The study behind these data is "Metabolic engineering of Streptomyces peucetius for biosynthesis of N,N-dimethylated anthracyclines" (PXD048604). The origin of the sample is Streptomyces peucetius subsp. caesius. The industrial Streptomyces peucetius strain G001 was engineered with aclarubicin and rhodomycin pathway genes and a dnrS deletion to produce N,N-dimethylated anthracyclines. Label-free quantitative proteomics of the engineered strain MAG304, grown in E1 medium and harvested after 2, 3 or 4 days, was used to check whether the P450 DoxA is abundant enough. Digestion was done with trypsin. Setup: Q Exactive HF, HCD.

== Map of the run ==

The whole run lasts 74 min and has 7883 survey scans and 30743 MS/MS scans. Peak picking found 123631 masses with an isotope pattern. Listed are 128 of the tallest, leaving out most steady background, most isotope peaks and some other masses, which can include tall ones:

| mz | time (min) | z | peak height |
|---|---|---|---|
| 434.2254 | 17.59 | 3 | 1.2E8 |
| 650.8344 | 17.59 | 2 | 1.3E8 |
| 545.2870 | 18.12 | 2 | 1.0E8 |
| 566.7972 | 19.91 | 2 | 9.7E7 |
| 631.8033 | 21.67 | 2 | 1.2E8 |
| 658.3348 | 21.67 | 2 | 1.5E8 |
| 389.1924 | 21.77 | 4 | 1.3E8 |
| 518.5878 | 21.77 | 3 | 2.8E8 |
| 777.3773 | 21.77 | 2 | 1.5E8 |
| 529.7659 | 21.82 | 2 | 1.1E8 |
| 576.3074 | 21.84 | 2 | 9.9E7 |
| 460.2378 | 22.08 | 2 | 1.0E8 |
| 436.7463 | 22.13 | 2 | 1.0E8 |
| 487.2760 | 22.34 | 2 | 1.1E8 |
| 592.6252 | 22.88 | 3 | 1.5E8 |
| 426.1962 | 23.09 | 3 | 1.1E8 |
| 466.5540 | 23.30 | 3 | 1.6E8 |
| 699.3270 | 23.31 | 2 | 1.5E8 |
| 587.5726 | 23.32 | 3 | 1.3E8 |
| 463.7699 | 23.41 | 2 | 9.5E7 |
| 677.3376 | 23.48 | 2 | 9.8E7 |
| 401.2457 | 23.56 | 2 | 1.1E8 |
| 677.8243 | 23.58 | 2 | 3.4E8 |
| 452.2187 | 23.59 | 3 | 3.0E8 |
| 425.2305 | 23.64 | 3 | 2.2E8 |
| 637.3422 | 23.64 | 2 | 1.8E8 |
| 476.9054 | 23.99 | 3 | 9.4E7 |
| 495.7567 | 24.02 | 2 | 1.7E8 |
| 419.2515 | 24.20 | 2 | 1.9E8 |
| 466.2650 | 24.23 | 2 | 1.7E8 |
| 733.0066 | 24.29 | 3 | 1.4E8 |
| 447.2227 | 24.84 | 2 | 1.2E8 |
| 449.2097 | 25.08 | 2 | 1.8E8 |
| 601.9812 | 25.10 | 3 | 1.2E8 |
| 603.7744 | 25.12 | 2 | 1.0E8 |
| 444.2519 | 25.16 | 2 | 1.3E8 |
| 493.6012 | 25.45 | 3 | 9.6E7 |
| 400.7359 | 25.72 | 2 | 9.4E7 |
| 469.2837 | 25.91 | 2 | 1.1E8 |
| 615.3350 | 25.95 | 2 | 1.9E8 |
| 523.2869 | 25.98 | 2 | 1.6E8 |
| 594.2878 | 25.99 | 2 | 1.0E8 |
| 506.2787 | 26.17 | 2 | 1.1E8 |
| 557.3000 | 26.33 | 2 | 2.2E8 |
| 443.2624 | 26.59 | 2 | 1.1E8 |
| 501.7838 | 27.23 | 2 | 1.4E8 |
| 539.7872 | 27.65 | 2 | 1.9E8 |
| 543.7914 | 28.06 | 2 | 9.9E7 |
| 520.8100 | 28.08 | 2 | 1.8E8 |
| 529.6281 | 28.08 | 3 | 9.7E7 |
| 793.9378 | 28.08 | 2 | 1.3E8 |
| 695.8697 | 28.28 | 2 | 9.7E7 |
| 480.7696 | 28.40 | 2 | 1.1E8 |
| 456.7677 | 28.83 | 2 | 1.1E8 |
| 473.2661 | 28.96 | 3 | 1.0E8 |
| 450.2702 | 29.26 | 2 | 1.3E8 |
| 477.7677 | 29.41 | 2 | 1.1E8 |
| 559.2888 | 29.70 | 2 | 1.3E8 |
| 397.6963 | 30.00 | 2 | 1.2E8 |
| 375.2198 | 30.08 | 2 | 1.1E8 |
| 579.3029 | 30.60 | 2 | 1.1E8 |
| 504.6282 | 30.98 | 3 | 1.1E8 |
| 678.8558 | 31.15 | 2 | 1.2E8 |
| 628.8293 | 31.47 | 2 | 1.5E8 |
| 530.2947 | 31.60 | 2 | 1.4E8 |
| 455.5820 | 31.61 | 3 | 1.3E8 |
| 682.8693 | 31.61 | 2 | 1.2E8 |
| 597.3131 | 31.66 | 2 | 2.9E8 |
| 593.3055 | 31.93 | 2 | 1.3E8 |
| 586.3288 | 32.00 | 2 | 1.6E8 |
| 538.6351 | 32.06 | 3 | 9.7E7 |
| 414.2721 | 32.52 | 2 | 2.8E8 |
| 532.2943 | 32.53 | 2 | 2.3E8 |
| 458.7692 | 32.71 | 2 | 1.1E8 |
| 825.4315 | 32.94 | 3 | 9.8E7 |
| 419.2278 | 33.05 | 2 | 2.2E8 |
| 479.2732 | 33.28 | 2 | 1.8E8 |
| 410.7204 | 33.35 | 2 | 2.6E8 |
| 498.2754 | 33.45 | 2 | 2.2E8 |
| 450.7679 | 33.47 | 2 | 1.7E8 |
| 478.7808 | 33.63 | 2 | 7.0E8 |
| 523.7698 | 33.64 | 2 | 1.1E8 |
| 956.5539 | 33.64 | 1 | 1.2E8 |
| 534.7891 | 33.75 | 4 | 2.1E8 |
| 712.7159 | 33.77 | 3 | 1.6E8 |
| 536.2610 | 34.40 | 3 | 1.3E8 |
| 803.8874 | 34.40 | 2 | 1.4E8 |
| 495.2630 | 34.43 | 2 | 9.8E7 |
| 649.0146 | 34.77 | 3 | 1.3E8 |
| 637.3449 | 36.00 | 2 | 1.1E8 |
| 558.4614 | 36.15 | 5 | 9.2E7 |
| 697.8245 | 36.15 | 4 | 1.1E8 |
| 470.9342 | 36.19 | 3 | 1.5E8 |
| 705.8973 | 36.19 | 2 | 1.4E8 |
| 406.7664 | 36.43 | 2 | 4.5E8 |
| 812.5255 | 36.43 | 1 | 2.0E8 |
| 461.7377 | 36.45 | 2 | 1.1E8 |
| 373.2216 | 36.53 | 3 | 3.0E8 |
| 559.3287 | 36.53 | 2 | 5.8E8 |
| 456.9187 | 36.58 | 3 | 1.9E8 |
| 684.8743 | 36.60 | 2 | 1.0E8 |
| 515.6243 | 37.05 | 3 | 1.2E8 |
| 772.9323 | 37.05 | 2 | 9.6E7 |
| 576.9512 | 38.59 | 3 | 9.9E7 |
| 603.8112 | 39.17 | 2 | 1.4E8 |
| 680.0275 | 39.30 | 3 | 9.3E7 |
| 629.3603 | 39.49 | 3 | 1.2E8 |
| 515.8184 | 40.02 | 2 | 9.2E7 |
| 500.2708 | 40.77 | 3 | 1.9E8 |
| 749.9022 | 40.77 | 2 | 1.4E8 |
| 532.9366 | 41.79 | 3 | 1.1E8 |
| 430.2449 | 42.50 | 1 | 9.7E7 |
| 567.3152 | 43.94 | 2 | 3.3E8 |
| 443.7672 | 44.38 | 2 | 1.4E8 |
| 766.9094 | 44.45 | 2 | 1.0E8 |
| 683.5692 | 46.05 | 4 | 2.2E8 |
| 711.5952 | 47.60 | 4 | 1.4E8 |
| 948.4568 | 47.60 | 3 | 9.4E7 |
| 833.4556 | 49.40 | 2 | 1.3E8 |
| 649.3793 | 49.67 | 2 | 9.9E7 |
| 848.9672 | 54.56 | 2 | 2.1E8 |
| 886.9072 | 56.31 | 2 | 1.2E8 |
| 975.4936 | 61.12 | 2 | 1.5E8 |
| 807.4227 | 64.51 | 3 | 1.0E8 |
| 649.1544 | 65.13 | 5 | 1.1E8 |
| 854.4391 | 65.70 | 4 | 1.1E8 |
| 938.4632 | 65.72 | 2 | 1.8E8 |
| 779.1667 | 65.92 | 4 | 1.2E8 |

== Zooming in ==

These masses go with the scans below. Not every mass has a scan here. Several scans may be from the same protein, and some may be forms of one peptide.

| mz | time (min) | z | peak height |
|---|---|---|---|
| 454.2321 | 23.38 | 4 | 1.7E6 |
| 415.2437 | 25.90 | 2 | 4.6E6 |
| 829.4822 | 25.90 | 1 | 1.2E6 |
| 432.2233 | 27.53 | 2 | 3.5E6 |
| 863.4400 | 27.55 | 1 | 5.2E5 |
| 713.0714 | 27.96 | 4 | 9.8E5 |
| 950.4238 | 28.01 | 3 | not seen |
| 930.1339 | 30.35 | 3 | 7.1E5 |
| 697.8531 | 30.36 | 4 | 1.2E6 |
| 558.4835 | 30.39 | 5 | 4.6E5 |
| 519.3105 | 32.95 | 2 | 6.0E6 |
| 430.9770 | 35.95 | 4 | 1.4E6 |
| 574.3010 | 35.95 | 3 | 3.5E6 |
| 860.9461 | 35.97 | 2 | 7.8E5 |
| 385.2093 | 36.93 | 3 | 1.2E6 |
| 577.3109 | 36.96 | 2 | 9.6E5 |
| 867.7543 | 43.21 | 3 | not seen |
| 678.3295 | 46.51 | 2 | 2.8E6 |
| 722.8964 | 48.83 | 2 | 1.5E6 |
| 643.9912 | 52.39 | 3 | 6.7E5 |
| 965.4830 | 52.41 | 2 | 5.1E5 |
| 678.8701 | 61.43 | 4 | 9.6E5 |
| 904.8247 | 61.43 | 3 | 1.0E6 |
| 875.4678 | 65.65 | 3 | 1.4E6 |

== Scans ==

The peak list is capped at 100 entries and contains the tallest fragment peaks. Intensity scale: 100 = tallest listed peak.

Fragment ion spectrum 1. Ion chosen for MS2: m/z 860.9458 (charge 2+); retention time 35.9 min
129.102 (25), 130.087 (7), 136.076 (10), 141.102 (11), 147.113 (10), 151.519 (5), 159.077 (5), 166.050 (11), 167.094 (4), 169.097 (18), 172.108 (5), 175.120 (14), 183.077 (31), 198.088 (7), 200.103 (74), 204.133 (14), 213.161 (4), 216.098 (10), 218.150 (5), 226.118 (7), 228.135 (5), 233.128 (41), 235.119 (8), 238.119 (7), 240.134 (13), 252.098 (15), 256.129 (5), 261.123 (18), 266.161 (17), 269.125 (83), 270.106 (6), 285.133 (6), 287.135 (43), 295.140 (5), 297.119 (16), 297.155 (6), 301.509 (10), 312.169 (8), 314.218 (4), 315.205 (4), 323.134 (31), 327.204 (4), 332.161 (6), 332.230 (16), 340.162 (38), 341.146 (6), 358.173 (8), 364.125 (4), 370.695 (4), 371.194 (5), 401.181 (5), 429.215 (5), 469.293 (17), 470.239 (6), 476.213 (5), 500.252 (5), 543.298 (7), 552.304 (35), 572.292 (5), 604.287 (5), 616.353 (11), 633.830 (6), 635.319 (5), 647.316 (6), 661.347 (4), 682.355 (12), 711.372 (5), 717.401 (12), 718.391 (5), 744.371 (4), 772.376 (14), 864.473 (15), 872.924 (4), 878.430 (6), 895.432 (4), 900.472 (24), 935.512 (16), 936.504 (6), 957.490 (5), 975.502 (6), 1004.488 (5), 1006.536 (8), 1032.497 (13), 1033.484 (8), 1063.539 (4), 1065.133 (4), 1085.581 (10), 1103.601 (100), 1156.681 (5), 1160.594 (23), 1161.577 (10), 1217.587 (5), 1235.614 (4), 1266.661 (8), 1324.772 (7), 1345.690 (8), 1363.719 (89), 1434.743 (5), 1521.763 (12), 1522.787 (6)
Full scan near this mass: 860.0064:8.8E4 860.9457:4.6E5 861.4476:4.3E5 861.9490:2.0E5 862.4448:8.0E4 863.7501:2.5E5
Possible identities:
- AQSAPYPAAFTFHKGK (confidence 99%)
Peak annotations: y1-H2O 129.102, y1-NH3 130.087, Y immonium 136.076, int(AP-CO) 141.102, y1 147.113, int(SA) 159.077, int(AP) 169.097, a2 172.108, b2-NH3 183.077, int(QS-H2O) 198.088, b2 200.103, y2 204.133, int(QS) 216.098, int(PY-CO) 233.128, int(SAP-H2O) 238.119, int(PAA) 240.134, int(SAP) 256.129, int(PY) 261.123, int(HK) 266.161, b3-H2O 269.125, b3-NH3 270.106, int(FH) 285.133, b3 287.135, y3-H2O 314.218, y3-NH3 315.205, int(APY) 332.161, y3 332.230, b4-H2O 340.162, b4-NH3 341.146, b4 358.173, int(APYP) 429.215, y4 469.293, int(PYPAA) 500.252, y10-H2O++ 543.298, y10++ 552.304, y5 616.353, y11++ 633.830, int(PAAFTF) 635.319, int(PYPAAF) 647.316, y12++ 682.355, y6 717.401, y7 864.473, y8 935.512, b10 1004.488, y9 1006.536, y10-H2O 1085.581, y10 1103.601, y11 1266.661, y12-H2O 1345.690, y12 1363.719, y13 1434.743, y14 1521.763

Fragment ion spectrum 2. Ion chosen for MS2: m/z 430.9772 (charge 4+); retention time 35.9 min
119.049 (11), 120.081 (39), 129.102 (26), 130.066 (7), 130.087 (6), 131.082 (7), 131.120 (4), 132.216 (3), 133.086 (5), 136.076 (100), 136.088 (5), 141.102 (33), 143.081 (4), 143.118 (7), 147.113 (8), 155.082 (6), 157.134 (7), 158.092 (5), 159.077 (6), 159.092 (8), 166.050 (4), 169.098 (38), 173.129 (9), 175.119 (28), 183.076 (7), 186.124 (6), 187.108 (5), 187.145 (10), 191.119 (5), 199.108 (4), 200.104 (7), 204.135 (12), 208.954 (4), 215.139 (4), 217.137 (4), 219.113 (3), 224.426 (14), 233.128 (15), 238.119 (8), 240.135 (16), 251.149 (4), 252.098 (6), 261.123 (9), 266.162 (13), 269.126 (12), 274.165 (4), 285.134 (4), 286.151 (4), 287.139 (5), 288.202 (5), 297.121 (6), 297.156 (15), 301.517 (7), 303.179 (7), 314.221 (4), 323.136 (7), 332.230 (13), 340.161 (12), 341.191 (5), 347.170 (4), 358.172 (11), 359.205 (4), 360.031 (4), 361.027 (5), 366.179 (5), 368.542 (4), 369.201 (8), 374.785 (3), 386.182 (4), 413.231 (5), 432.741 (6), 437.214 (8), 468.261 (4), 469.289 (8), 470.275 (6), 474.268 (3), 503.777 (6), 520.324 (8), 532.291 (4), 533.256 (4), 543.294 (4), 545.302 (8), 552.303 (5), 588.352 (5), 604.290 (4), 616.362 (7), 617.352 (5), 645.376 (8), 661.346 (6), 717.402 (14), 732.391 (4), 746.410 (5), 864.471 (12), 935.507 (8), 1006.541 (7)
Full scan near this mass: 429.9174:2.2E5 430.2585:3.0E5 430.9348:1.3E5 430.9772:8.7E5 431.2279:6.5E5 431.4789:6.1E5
Same neutral mass as scan 1, at another charge and at about the same time. The peaks in common include that scan's y3, y4, y5, y6, y7, y8, y9 and y10++.
Possible identities:
- AQSAPYPAAFTFHKGK (confidence 99%)
Peak annotations: F immonium 120.081, y1-H2O 129.102, y1-NH3 130.087, Y immonium 136.076, y1 147.113, b2-NH3 183.076, y2-H2O 186.124, y2-NH3 187.108, b2 200.104, y2 204.135, int(PAA) 240.135, b3-H2O 269.126, b3 287.139, y3-H2O 314.221, y3 332.230, b4-H2O 340.161, b4 358.172, y6++ 359.205, y10+++ 368.542, int(TFH) 386.182, int(FHK) 413.231, y7++ 432.741, b5-H2O 437.214, y8++ 468.261, y4 469.289, y9++ 503.777, y10-H2O++ 543.294, y10++ 552.303, y5 616.362, y6 717.402, y7 864.471, y8 935.507, y9 1006.541

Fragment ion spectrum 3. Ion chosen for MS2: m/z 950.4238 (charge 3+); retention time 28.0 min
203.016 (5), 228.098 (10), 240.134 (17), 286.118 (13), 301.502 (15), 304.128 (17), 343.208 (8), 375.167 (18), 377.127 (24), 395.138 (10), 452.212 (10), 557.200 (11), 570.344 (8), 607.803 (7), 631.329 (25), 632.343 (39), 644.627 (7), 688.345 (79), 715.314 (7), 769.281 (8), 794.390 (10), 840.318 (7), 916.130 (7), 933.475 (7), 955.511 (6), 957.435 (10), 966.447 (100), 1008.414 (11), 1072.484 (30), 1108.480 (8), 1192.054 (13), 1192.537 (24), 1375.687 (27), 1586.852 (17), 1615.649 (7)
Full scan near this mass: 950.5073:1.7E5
Possible identities:
- FSC(cam)APAAPDPSC(cam)PDGPHEAGAGEARPAR with an M+1 precursor (confidence 90%)
Peak annotations: int(APA) 240.134, y3 343.208, b3-H2O 377.127, b3 395.138, int(PAAPD) 452.212, int(PDPSC(cam)) 557.200, y5 570.344, y14++ 688.345, y16++ 794.390, y10 955.511, y19-H2O++ 957.435, y19++ 966.447, y21++ 1072.484, y24++ 1192.054, y14 1375.687

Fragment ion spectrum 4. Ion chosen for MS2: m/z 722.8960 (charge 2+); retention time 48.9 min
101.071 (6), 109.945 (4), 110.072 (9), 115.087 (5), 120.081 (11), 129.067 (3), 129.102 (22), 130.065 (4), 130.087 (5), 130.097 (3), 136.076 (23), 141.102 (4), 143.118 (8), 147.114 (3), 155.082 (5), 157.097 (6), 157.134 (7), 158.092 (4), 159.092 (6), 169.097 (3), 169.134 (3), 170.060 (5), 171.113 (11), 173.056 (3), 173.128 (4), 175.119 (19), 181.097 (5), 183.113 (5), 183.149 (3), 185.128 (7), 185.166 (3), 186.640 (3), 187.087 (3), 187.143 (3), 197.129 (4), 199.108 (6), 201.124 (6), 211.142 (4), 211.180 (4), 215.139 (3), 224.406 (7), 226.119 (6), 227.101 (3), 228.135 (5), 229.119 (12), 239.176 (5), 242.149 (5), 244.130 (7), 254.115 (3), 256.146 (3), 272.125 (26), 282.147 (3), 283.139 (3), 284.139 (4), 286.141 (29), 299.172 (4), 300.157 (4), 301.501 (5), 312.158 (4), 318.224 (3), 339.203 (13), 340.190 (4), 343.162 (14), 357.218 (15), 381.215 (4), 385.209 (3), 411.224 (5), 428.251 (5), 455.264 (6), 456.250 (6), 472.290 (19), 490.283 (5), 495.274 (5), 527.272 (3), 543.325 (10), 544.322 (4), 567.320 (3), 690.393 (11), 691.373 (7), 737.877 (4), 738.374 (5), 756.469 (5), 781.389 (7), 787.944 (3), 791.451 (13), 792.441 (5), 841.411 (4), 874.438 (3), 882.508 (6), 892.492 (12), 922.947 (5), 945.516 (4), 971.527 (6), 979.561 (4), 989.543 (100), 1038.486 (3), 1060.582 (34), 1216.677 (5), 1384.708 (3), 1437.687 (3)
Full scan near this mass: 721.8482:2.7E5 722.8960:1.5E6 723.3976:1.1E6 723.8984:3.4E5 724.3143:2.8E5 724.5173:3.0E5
Possible identities:
- LDGVAPTTFAPLSR (confidence 99%)
Peak annotations: F immonium 120.081, int(GV-CO) 129.102, int(AP-CO) 141.102, int(VA-CO) 143.118, int(GV) 157.097, y1-NH3 158.092, int(AP) 169.097, int(VA) 171.113, int(DG) 173.056, y1 175.119, int(PT-H2O) 181.097, int(PL-CO) 183.149, int(PT) 199.108, a2 201.124, int(PL) 211.142, int(GVA) 228.135, b2 229.119, int(DGV) 272.125, int(PTT-H2O) 282.147, b3 286.141, int(PTT) 300.157, int(DGVA) 343.162, b4 385.209, a5 428.251, y4-NH3 455.264, b5 456.250, y4 472.290, y9++ 495.274, y5 543.325, y6 690.393, y7 791.451, y8 892.492, y9-H2O 971.527, y9 989.543, y10 1060.582, y12 1216.677

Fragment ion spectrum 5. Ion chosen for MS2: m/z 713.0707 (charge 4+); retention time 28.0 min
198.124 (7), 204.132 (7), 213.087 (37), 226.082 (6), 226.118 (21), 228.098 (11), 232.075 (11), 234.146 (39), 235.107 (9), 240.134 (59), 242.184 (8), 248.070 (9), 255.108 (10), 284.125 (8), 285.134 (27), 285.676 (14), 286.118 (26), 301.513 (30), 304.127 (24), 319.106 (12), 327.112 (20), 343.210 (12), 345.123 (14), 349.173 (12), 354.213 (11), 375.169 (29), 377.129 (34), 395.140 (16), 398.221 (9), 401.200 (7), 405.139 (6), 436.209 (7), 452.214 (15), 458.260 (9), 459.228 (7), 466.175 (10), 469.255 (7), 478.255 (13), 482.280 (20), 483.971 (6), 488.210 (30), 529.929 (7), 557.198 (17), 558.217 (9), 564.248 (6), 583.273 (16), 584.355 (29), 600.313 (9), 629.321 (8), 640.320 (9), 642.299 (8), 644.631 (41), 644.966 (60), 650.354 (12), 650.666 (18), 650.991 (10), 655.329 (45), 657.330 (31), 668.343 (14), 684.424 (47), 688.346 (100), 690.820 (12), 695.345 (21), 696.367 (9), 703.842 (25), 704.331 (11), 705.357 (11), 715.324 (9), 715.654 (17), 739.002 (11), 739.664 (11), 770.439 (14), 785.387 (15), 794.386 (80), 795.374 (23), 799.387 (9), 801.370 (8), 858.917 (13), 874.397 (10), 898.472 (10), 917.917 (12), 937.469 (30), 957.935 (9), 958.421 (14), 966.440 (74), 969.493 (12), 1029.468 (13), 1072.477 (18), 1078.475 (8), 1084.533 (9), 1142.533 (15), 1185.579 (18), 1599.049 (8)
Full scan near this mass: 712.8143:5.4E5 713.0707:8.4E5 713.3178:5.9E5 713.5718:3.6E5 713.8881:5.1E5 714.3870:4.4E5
Possible identities:
- FSC(cam)APAAPDPSC(cam)PDGPHEAGAGEARPAR with an M+1 precursor (confidence 99%)
Peak annotations: b2 235.107, int(APA) 240.134, int(APD) 284.125, y5++ 285.676, int(SC(cam)A) 319.106, int(PSC(cam)-H2O) 327.112, y3 343.210, int(PSC(cam)) 345.123, b3-H2O 377.129, b3 395.140, int(PAAPD) 452.214, y14+++ 459.228, b4 466.175, y10-H2O++ 469.255, y10++ 478.255, y4-NH3 482.280, y16+++ 529.929, int(PDPSC(cam)) 557.198, y17+++ 583.273, y19+++ 644.631, y19+++ iso1 644.966, y14++ 688.346, y21+++ 715.324, y21+++ iso1 715.654, y22+++ 739.002, y16-H2O++ 785.387, y16++ 794.386, y17++ 874.397, y18++ 917.917, y19-NH3++ 957.935, y19++ 966.440, y21++ 1072.477, y11 1084.533

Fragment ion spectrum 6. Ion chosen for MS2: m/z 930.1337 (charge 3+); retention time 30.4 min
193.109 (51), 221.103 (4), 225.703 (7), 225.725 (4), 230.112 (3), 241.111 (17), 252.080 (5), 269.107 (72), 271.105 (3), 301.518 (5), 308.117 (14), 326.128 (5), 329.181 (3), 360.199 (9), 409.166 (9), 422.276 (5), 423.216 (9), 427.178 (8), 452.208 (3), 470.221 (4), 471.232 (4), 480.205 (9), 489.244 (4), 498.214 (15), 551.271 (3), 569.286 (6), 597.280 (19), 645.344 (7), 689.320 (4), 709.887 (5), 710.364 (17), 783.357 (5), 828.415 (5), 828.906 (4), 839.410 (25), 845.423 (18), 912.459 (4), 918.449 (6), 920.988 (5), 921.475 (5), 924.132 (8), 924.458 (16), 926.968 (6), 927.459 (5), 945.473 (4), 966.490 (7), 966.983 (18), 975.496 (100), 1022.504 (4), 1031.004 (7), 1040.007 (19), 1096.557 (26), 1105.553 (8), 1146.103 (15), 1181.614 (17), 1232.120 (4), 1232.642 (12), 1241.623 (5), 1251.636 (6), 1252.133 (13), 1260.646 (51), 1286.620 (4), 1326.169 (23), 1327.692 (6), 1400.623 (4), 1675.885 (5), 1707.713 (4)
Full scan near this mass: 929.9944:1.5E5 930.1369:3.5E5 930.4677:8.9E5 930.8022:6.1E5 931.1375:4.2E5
Possible identities:
- HMGTAVLEPPVKQNPTQDAEREQGR (confidence 99%)
Peak annotations: int(TQ) 230.112, a2 241.111, b2 269.107, b3-H2O 308.117, b3 326.128, int(GTAV) 329.181, y3 360.199, b4-H2O 409.166, int(PPVK) 422.276, y7++ 423.216, b4 427.178, a5 470.221, y4-H2O 471.232, b5-H2O 480.205, y4 489.244, b5 498.214, a6 569.286, b6 597.280, y5 645.344, b7 710.364, y14++ 828.906, b8 839.410, y7 845.423, b9-H2O 918.449, parent-H2O+++ 924.132, parent-NH3+++ 924.458, y16++ 926.968, y17-H2O++ 966.490, y17-NH3++ 966.983, y17++ 975.496, y18-H2O++ 1031.004, y18++ 1040.007, y19++ 1096.557, y20++ 1146.103, y21++ 1181.614, y23-H2O++ 1251.636, y23-NH3++ 1252.133, y23++ 1260.646, y11 1286.620, y24++ 1326.169

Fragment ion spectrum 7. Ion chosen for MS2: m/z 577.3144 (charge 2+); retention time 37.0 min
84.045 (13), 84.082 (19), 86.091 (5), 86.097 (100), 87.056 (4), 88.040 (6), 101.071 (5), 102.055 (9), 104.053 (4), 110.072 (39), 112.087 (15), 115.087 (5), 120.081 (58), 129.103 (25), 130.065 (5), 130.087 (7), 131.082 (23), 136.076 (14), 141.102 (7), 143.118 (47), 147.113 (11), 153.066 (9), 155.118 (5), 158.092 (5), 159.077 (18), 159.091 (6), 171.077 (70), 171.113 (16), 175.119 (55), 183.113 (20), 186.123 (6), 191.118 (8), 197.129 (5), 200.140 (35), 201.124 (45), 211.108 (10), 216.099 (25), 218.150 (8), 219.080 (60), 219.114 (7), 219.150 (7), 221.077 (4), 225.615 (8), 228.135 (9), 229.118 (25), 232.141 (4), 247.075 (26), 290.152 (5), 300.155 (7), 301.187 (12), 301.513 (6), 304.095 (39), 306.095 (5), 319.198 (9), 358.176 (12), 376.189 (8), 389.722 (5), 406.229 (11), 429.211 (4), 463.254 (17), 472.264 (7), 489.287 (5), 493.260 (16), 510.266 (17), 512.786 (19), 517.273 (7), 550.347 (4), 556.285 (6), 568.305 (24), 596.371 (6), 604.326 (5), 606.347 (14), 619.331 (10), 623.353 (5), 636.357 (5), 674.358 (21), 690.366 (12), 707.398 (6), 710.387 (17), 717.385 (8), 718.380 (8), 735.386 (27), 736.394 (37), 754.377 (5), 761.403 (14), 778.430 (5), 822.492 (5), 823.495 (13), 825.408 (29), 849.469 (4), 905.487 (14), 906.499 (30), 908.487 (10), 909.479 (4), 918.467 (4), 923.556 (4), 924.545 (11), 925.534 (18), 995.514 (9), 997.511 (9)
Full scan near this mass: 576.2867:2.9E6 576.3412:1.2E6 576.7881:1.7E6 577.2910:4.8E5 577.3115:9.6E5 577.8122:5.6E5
Possible identities:
- EVFAAFTGRR (confidence 90%)
Peak annotations: E-H2O immonium 84.045, a1 102.055, R-NH3 immonium 112.087, F immonium 120.081, y1-NH3 158.092, y1 175.119, a2 201.124, b2-H2O 211.108, b2 229.118, int(FAA) 290.152, b3-H2O 358.176, b3 376.189, y7++ 389.722, b4-H2O 429.211, y8++ 463.254, y4-NH3 472.264, y4 489.287, y9++ 512.786, parent-H2O++ 568.305, y5-NH3 619.331, y5 636.357, y6-NH3 690.366, y6 707.398, y7-NH3 761.403, y7 778.430, y8-NH3 908.487

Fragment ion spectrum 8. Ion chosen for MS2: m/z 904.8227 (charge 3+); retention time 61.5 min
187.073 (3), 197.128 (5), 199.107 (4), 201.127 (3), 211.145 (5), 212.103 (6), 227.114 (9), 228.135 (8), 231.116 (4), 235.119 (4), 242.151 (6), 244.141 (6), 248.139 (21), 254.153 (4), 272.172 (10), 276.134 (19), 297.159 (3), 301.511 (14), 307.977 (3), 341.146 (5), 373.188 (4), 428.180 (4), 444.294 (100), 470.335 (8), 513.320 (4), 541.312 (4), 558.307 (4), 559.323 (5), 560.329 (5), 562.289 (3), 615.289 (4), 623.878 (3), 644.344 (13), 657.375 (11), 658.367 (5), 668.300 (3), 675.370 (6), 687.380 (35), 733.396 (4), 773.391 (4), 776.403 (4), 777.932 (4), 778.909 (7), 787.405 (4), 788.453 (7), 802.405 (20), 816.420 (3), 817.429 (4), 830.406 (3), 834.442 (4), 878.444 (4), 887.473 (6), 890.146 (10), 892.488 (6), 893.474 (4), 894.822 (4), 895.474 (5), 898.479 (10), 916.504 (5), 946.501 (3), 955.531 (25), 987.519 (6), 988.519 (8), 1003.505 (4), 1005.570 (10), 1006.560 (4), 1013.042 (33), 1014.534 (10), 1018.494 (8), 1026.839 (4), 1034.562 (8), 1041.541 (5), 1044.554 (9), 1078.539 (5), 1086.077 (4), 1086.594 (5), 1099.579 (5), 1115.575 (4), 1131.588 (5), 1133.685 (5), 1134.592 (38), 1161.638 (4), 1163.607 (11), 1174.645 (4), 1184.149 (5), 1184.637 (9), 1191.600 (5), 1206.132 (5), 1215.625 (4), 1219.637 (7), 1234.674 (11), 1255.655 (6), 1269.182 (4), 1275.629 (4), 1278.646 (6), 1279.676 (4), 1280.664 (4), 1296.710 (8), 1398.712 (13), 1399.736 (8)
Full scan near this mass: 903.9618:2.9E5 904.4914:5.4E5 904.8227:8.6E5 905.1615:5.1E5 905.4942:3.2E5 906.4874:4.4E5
Possible identities:
- SRTGLEWTILRPGILTDDAGN(deam)GLVR with an M+1 precursor (confidence 40%)
Peak annotations: int(DA) 187.073, b2-NH3 227.114, b2 244.141, y4 444.294, y5 559.323, y5 iso1 560.329, b6 644.344, b11++ 657.375, y7 687.380, y8 802.405, b7 830.406, y16++ 834.442, parent-H2O+++ 898.479, b17++ 955.531, b18++ 1013.042, y10 1018.494, y19++ 1034.562, b9 1044.554, b21++ 1134.592, y22++ 1184.149, b23++ 1219.637, y23++ 1234.674, b24++ 1269.182, b11-NH3 1296.710, y14 1398.712

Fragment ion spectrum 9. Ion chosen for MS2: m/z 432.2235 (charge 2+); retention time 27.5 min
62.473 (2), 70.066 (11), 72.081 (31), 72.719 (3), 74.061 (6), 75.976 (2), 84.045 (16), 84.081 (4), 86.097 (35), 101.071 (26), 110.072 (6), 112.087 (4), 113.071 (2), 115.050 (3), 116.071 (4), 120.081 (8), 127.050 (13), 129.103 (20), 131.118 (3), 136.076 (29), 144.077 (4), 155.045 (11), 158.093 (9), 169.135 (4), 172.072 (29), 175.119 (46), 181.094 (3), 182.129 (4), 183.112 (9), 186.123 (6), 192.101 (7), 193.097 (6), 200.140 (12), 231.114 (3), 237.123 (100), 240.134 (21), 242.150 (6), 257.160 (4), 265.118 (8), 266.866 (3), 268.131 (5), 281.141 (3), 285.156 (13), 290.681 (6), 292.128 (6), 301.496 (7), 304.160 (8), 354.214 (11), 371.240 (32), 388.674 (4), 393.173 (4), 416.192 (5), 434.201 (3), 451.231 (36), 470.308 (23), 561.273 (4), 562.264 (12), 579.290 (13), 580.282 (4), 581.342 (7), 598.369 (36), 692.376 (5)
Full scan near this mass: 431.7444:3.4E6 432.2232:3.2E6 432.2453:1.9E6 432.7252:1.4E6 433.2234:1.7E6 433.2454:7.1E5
Possible identities:
- GNLQFER (confidence 99%)
Peak annotations: E-H2O immonium 84.045, L/I immonium 86.097, Q immonium 101.071, R-NH3 immonium 112.087, F immonium 120.081, a2 144.077, b2-NH3 155.045, y1-NH3 158.093, b2 172.072, y1 175.119, a3 257.160, b3-NH3 268.131, y4-H2O++ 281.141, b3 285.156, y2 304.160, y3-NH3 434.201, y3 451.231, y4-H2O 561.273, y4-NH3 562.264, y4 579.290, y5 692.376

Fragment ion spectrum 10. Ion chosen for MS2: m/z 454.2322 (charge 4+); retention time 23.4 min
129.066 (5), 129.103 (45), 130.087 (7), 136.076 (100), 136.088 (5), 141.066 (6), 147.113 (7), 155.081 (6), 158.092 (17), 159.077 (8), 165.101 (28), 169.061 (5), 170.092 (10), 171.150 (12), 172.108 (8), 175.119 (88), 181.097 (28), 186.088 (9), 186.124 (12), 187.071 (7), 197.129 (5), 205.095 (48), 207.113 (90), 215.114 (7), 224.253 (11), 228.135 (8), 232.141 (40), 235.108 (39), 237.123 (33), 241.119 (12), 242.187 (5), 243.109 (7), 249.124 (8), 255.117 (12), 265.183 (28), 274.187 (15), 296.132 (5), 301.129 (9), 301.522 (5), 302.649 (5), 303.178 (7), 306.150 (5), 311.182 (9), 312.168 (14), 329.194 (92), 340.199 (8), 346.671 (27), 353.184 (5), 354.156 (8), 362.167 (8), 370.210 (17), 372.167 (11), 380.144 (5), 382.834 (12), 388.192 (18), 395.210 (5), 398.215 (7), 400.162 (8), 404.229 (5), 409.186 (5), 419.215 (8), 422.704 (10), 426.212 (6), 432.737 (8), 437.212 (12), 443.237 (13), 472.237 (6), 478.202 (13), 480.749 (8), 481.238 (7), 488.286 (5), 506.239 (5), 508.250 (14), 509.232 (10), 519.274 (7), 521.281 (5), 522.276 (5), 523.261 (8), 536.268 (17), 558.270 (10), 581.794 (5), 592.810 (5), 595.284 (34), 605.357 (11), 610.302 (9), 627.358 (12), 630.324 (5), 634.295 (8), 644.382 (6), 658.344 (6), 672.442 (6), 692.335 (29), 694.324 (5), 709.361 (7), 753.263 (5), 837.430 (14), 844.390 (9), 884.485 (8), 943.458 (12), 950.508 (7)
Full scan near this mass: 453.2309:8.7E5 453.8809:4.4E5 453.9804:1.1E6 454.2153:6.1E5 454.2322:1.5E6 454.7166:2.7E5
Possible identities:
- AYADKTGHVQIADNPGR with an M+1 precursor (confidence 99%)
Peak annotations: Y immonium 136.076, int(TG-H2O) 141.066, int(PG) 155.081, y1-NH3 158.092, int(TG) 159.077, y3++ 165.101, y1 175.119, int(AD) 187.071, a2 207.113, y2-NH3 215.114, int(VQ) 228.135, y2 232.141, b2 235.108, b3 306.150, y3-H2O 311.182, y3-NH3 312.168, y3 329.194, b12+++ 419.215, b8++ 422.704, y4-NH3 426.212, y4 443.237, b9++ 472.237, b10++ 536.268, y5 558.270, b11++ 592.810, b8 844.390, b9 943.458

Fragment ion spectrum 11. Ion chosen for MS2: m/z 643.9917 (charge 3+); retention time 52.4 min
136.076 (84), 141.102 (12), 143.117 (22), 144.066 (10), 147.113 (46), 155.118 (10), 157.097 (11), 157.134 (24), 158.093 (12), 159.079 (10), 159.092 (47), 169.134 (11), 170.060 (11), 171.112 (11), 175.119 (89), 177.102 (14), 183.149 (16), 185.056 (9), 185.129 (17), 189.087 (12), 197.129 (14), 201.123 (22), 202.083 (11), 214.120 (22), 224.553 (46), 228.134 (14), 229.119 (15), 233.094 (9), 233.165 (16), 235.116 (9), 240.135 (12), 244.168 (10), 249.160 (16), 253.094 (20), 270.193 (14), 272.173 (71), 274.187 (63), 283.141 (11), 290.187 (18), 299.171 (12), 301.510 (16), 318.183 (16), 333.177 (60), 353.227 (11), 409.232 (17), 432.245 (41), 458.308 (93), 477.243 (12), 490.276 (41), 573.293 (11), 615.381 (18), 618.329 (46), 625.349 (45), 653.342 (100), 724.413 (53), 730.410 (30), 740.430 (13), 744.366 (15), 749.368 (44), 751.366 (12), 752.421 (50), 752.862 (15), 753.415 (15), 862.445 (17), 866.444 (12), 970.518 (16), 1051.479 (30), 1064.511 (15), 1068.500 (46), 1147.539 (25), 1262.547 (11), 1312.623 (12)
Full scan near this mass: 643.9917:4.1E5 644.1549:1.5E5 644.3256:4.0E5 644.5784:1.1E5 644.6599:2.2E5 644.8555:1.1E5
Possible identities:
- RLYGYVNSDLMWVGEK (confidence 99%)
Peak annotations: Y immonium 136.076, y1 147.113, W immonium 159.092, b2 270.193, y3 333.177, y4 432.245, b8++ 477.243, b4 490.276, y5 618.329, a5 625.349, b5 653.342, a6 724.413, y6 749.368, b6 752.421, y7 862.445, b7 866.444, b9-NH3 1051.479, y9 1064.511, b9 1068.500, b11 1312.623

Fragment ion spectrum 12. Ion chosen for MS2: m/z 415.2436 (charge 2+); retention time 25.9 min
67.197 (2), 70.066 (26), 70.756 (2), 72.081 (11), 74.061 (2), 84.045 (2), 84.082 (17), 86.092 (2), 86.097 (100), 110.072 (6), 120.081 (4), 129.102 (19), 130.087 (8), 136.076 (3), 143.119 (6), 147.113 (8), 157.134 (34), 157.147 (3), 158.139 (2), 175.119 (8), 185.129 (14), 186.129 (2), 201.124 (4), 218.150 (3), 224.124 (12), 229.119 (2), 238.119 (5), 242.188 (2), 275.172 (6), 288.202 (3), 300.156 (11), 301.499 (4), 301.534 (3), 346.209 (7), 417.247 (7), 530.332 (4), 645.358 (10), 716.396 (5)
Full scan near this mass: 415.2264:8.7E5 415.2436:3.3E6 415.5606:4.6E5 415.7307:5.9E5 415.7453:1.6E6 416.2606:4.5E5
Possible identities:
- LADLAAGAK (confidence 99%)
Peak annotations: K-NH3 immonium 84.082, L/I immonium 86.097, y1-H2O 129.102, y1-NH3 130.087, y1 147.113, a2 157.134, a2 iso1 158.139, b2 185.129, y2-NH3 201.124, y2 218.150, int(DL) 229.119, y3 275.172, b3 300.156, y4 346.209, y5 417.247, y6 530.332, y7 645.358, y8 716.396

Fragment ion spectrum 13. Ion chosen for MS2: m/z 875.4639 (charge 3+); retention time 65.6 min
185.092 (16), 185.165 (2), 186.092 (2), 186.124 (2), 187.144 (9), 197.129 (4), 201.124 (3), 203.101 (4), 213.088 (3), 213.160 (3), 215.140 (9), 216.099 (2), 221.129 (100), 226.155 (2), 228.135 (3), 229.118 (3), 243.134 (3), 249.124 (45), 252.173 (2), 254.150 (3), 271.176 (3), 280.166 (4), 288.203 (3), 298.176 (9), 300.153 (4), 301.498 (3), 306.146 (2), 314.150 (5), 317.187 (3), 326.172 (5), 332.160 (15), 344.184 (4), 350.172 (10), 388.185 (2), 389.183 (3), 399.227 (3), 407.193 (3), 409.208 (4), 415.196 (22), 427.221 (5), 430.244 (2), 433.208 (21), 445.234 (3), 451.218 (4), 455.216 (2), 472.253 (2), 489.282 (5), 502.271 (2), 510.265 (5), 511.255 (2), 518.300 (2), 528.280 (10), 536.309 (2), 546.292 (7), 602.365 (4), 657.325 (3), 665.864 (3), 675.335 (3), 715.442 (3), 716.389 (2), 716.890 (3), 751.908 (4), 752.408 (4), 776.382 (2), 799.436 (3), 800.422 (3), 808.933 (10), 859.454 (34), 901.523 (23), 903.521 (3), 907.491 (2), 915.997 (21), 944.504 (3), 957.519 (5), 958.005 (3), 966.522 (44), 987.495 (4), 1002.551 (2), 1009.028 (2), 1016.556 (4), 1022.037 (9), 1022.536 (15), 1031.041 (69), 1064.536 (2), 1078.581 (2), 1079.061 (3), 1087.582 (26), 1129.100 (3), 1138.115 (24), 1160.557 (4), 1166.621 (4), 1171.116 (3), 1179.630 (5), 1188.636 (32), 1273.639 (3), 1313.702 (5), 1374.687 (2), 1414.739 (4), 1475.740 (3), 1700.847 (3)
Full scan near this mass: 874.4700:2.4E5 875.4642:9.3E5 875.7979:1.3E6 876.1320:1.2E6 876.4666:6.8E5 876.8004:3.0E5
Possible identities:
- TFTTIETITNATSARDWLLSNLR (confidence 99%)
Peak annotations: int(TT-H2O) 185.092, int(TI-CO) 187.144, int(TI-H2O) 197.129, int(LS) 201.124, int(TT) 203.101, int(TI) 215.140, int(TN) 216.099, a2 221.129, int(NL) 228.135, int(IE) 243.134, b2 249.124, y2-NH3 271.176, y2 288.203, int(TIE-H2O) 326.172, b3-H2O 332.160, int(TIE) 344.184, b3 350.172, int(TNAT) 388.185, int(DWL) 415.196, b4-H2O 433.208, b4 451.218, y4-NH3 472.253, y4 489.282, int(DWLL) 528.280, b5-H2O 546.292, y5 602.365, y11++ 665.864, b6-H2O 675.335, y6 715.442, y12++ 716.389, y12++ iso1 716.890, y13++ 751.908, y13++ iso1 752.408, b7-H2O 776.382, y14-NH3++ 800.422, y14++ 808.933, y15++ 859.454, y7 901.523, b8 907.491, y16++ 915.997, y17-H2O++ 957.519, y17-NH3++ 958.005, y17++ 966.522, y8 1016.556, y18-H2O++ 1022.037, y18-NH3++ 1022.536, y18++ 1031.041, y19-H2O++ 1078.581, y19-NH3++ 1079.061, y19++ 1087.582, y20-H2O++ 1129.100, y20++ 1138.115, y21-H2O++ 1179.630, y21++ 1188.636, y11-NH3 1313.702, y12-NH3 1414.739

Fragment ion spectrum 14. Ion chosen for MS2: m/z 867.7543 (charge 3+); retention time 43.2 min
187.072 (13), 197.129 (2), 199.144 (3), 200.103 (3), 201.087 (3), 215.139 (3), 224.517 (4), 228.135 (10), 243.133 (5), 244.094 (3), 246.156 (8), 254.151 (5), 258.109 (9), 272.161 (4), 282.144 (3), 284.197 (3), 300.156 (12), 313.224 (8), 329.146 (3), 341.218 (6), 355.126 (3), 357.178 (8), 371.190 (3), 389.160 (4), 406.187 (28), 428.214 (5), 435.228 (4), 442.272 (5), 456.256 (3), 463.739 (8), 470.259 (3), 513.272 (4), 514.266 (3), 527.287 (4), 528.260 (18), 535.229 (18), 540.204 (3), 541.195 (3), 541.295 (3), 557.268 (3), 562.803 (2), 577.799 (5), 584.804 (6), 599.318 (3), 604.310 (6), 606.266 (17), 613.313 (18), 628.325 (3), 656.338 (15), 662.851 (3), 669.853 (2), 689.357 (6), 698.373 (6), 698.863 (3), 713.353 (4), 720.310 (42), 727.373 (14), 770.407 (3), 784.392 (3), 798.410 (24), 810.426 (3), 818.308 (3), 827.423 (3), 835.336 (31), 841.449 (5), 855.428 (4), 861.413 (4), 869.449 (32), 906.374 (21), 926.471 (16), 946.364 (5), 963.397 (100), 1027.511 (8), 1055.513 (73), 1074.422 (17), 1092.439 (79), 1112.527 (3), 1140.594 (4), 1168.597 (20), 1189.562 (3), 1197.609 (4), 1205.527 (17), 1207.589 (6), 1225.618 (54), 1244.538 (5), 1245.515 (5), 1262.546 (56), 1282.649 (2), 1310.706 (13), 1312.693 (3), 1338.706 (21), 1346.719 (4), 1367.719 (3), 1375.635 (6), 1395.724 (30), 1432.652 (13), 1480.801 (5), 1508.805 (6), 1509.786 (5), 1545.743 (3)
Possible identities:
- AVERAEAAAGELGLGIEGADNAEC(cam)AR with an M+1 precursor (confidence 99%)
Peak annotations: int(GE) 187.072, int(AAG) 200.103, int(AE) 201.087, int(EL-CO) 215.139, int(GLG) 228.135, int(EL) 243.133, int(GAD) 244.094, y2 246.156, int(AGE) 258.109, a3 272.161, b3-H2O 282.144, int(LGL) 284.197, b3 300.156, int(AAGE) 329.146, int(LGLG) 341.218, int(GELG) 357.178, y3-NH3 389.160, y3 406.187, b9++ 435.228, b4 456.256, b10++ 463.739, b11++ 528.260, y4 535.229, b12++ 584.804, b13-H2O++ 604.310, y5 606.266, b13++ 613.313, b6 656.338, b14++ 669.853, b15-H2O++ 689.357, b15++ 698.373, y6 720.310, b7 727.373, b8 798.410, b17-H2O++ 810.426, y7-NH3 818.308, y7 835.336, a9 841.449, parent-H2O+++ 861.413, b9 869.449, y8 906.374, b10 926.471, y9-NH3 946.364, y9 963.397, a11 1027.511, b11 1055.513, y10-H2O 1074.422, y10 1092.439, b12 1168.597, y11 1205.527, b13 1225.618, y12-H2O 1244.538, y12-NH3 1245.515, y12 1262.546, a14 1310.706, b14 1338.706, y13 1375.635, b15 1395.724, y14 1432.652, b16 1508.805, y15 1545.743

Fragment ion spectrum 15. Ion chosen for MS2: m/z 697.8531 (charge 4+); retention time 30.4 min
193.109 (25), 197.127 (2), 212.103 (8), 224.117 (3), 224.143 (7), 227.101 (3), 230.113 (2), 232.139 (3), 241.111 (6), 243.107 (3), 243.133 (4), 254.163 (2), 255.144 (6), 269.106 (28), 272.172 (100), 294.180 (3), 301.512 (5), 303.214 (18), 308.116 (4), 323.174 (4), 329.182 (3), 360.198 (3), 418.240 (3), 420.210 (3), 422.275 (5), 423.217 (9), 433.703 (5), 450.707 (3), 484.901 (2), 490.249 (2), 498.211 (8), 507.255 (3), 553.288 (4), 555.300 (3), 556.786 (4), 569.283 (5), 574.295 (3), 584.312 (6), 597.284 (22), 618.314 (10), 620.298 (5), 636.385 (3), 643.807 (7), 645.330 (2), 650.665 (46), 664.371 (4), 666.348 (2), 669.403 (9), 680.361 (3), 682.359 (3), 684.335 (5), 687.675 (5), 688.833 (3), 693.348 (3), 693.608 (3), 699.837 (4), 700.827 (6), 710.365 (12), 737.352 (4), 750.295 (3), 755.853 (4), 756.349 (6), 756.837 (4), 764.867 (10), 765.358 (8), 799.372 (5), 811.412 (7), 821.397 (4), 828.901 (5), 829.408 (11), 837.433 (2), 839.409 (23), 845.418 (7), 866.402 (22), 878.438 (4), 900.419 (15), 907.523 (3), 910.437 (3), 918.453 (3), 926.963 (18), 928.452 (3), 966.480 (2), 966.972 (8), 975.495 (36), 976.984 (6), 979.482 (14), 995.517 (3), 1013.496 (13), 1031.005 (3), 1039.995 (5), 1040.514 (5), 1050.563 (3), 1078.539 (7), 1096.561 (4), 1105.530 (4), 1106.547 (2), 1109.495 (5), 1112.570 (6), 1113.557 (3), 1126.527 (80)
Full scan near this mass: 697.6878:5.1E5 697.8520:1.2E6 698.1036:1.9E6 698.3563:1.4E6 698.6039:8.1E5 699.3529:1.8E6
The same neutral mass as scan 6, in a different charge state and at about the same time. Shared peaks include that scan's y5, y7, y7++, y14++, y16++, y17++, y18++ and y19++.
Possible identities:
- HMGTAVLEPPVKQNPTQDAEREQGR (confidence 99%)
Peak annotations: int(GTA-H2O) 212.103, int(GTA) 230.113, y2 232.139, a2 241.111, b2 269.106, int(PPV) 294.180, b3-H2O 308.116, y5++ 323.174, int(GTAV) 329.182, y3 360.198, b8++ 420.210, int(PPVK) 422.275, y7++ 423.217, b5 498.211, a6 569.283, b6 597.284, y16+++ 618.314, y11++ 643.807, y5 645.330, y17+++ 650.665, parent-H2O++++ 693.348, y12++ 700.827, b7 710.365, y13-H2O++ 755.853, y13-NH3++ 756.349, y13++ 764.867, a8 811.412, b8-H2O 821.397, y14++ 828.901, b8 839.409, y7 845.418, y15++ 878.438, b9-H2O 918.453, y16++ 926.963, y17-H2O++ 966.480, y17-NH3++ 966.972, y17++ 975.495, y18-H2O++ 1031.005, y18++ 1039.995, y19++ 1096.561

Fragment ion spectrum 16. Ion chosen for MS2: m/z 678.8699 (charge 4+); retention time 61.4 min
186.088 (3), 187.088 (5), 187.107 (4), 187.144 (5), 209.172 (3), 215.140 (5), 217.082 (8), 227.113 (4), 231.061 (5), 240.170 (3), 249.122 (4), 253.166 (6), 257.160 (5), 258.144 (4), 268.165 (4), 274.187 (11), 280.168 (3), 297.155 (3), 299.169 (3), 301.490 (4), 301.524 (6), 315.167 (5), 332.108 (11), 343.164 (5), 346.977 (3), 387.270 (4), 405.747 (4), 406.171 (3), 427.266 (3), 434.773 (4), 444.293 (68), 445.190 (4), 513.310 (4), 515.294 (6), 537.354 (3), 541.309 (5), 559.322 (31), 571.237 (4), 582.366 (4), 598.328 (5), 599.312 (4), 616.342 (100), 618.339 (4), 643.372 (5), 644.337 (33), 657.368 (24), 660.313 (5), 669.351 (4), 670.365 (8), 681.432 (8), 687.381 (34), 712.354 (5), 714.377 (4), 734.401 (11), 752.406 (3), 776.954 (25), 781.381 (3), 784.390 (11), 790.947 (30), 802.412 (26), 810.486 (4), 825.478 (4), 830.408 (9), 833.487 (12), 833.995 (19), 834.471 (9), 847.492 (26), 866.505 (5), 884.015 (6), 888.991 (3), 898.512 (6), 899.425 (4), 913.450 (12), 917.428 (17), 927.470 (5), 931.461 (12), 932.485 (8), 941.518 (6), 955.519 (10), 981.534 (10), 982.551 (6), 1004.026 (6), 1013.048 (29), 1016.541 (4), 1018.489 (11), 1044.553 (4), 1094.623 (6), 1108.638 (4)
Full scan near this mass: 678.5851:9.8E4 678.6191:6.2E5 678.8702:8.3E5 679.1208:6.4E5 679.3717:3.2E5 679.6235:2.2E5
Possible identities:
- SRTGLEWTILRPGILTDDAGN(deam)GLVR with an M+1 precursor (confidence 90%)
Peak annotations: int(TI-CO) 187.144, int(TI) 215.140, int(TD) 217.082, b2-NH3 227.113, int(DD) 231.061, y2-NH3 257.160, int(PGI) 268.165, y2 274.187, y5++ 280.168, int(TDD) 332.108, int(GN(deam)GL) 343.164, y3 387.270, y4-NH3 427.266, y4 444.293, int(LTDD) 445.190, b5 515.294, y5 559.322, y6-NH3 599.312, y6 616.342, b6 644.337, b11++ 657.368, y7 687.381, b13++ 734.401, y8-H2O 784.390, b14++ 790.947, y8 802.412, b7 830.408, y16++ 834.471, b15++ 847.492, y9-H2O 899.425, b8-H2O 913.450, y9 917.428, b8 931.461, y18++ 941.518, b17++ 955.519, b18-H2O++ 1004.026, b18++ 1013.048, y10 1018.489, b9 1044.553

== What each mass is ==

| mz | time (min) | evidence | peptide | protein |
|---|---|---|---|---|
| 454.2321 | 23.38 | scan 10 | AYADKTGHVQIADNPGR with an M+1 precursor | - |
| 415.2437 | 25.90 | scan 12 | LADLAAGAK | - |
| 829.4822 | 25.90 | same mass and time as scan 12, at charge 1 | LADLAAGAK | - |
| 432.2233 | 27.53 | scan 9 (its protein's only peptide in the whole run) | GNLQFER | AIM24 family protein (A0ABY6IDQ6) (rests on one peptide) |
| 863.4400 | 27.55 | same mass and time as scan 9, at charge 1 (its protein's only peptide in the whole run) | GNLQFER | AIM24 family protein (A0ABY6IDQ6) (rests on one peptide) |
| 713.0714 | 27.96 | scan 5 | FSC(cam)APAAPDPSC(cam)PDGPHEAGAGEARPAR with an M+1 precursor | - |
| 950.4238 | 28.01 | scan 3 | FSC(cam)APAAPDPSC(cam)PDGPHEAGAGEARPAR with an M+1 precursor | - |
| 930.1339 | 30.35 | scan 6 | HMGTAVLEPPVKQNPTQDAEREQGR | - |
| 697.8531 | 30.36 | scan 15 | HMGTAVLEPPVKQNPTQDAEREQGR | - |
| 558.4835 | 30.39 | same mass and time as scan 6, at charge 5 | HMGTAVLEPPVKQNPTQDAEREQGR | - |
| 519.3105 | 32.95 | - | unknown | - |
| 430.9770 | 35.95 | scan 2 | AQSAPYPAAFTFHKGK | - |
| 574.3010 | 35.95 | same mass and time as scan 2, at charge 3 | AQSAPYPAAFTFHKGK | - |
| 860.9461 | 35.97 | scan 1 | AQSAPYPAAFTFHKGK | - |
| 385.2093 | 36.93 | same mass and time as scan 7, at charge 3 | EVFAAFTGRR | - |
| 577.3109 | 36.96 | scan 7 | EVFAAFTGRR | - |
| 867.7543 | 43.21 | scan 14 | AVERAEAAAGELGLGIEGADNAEC(cam)AR with an M+1 precursor | - |
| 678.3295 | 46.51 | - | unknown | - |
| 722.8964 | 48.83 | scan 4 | LDGVAPTTFAPLSR | - |
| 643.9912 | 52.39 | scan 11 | RLYGYVNSDLMWVGEK | - |
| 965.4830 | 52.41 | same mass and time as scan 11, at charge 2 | RLYGYVNSDLMWVGEK | - |
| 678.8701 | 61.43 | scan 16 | SRTGLEWTILRPGILTDDAGN(deam)GLVR with an M+1 precursor | - |
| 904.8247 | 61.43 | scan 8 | SRTGLEWTILRPGILTDDAGN(deam)GLVR with an M+1 precursor (only a guess) | - |
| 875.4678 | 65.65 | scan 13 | TFTTIETITNATSARDWLLSNLR | - |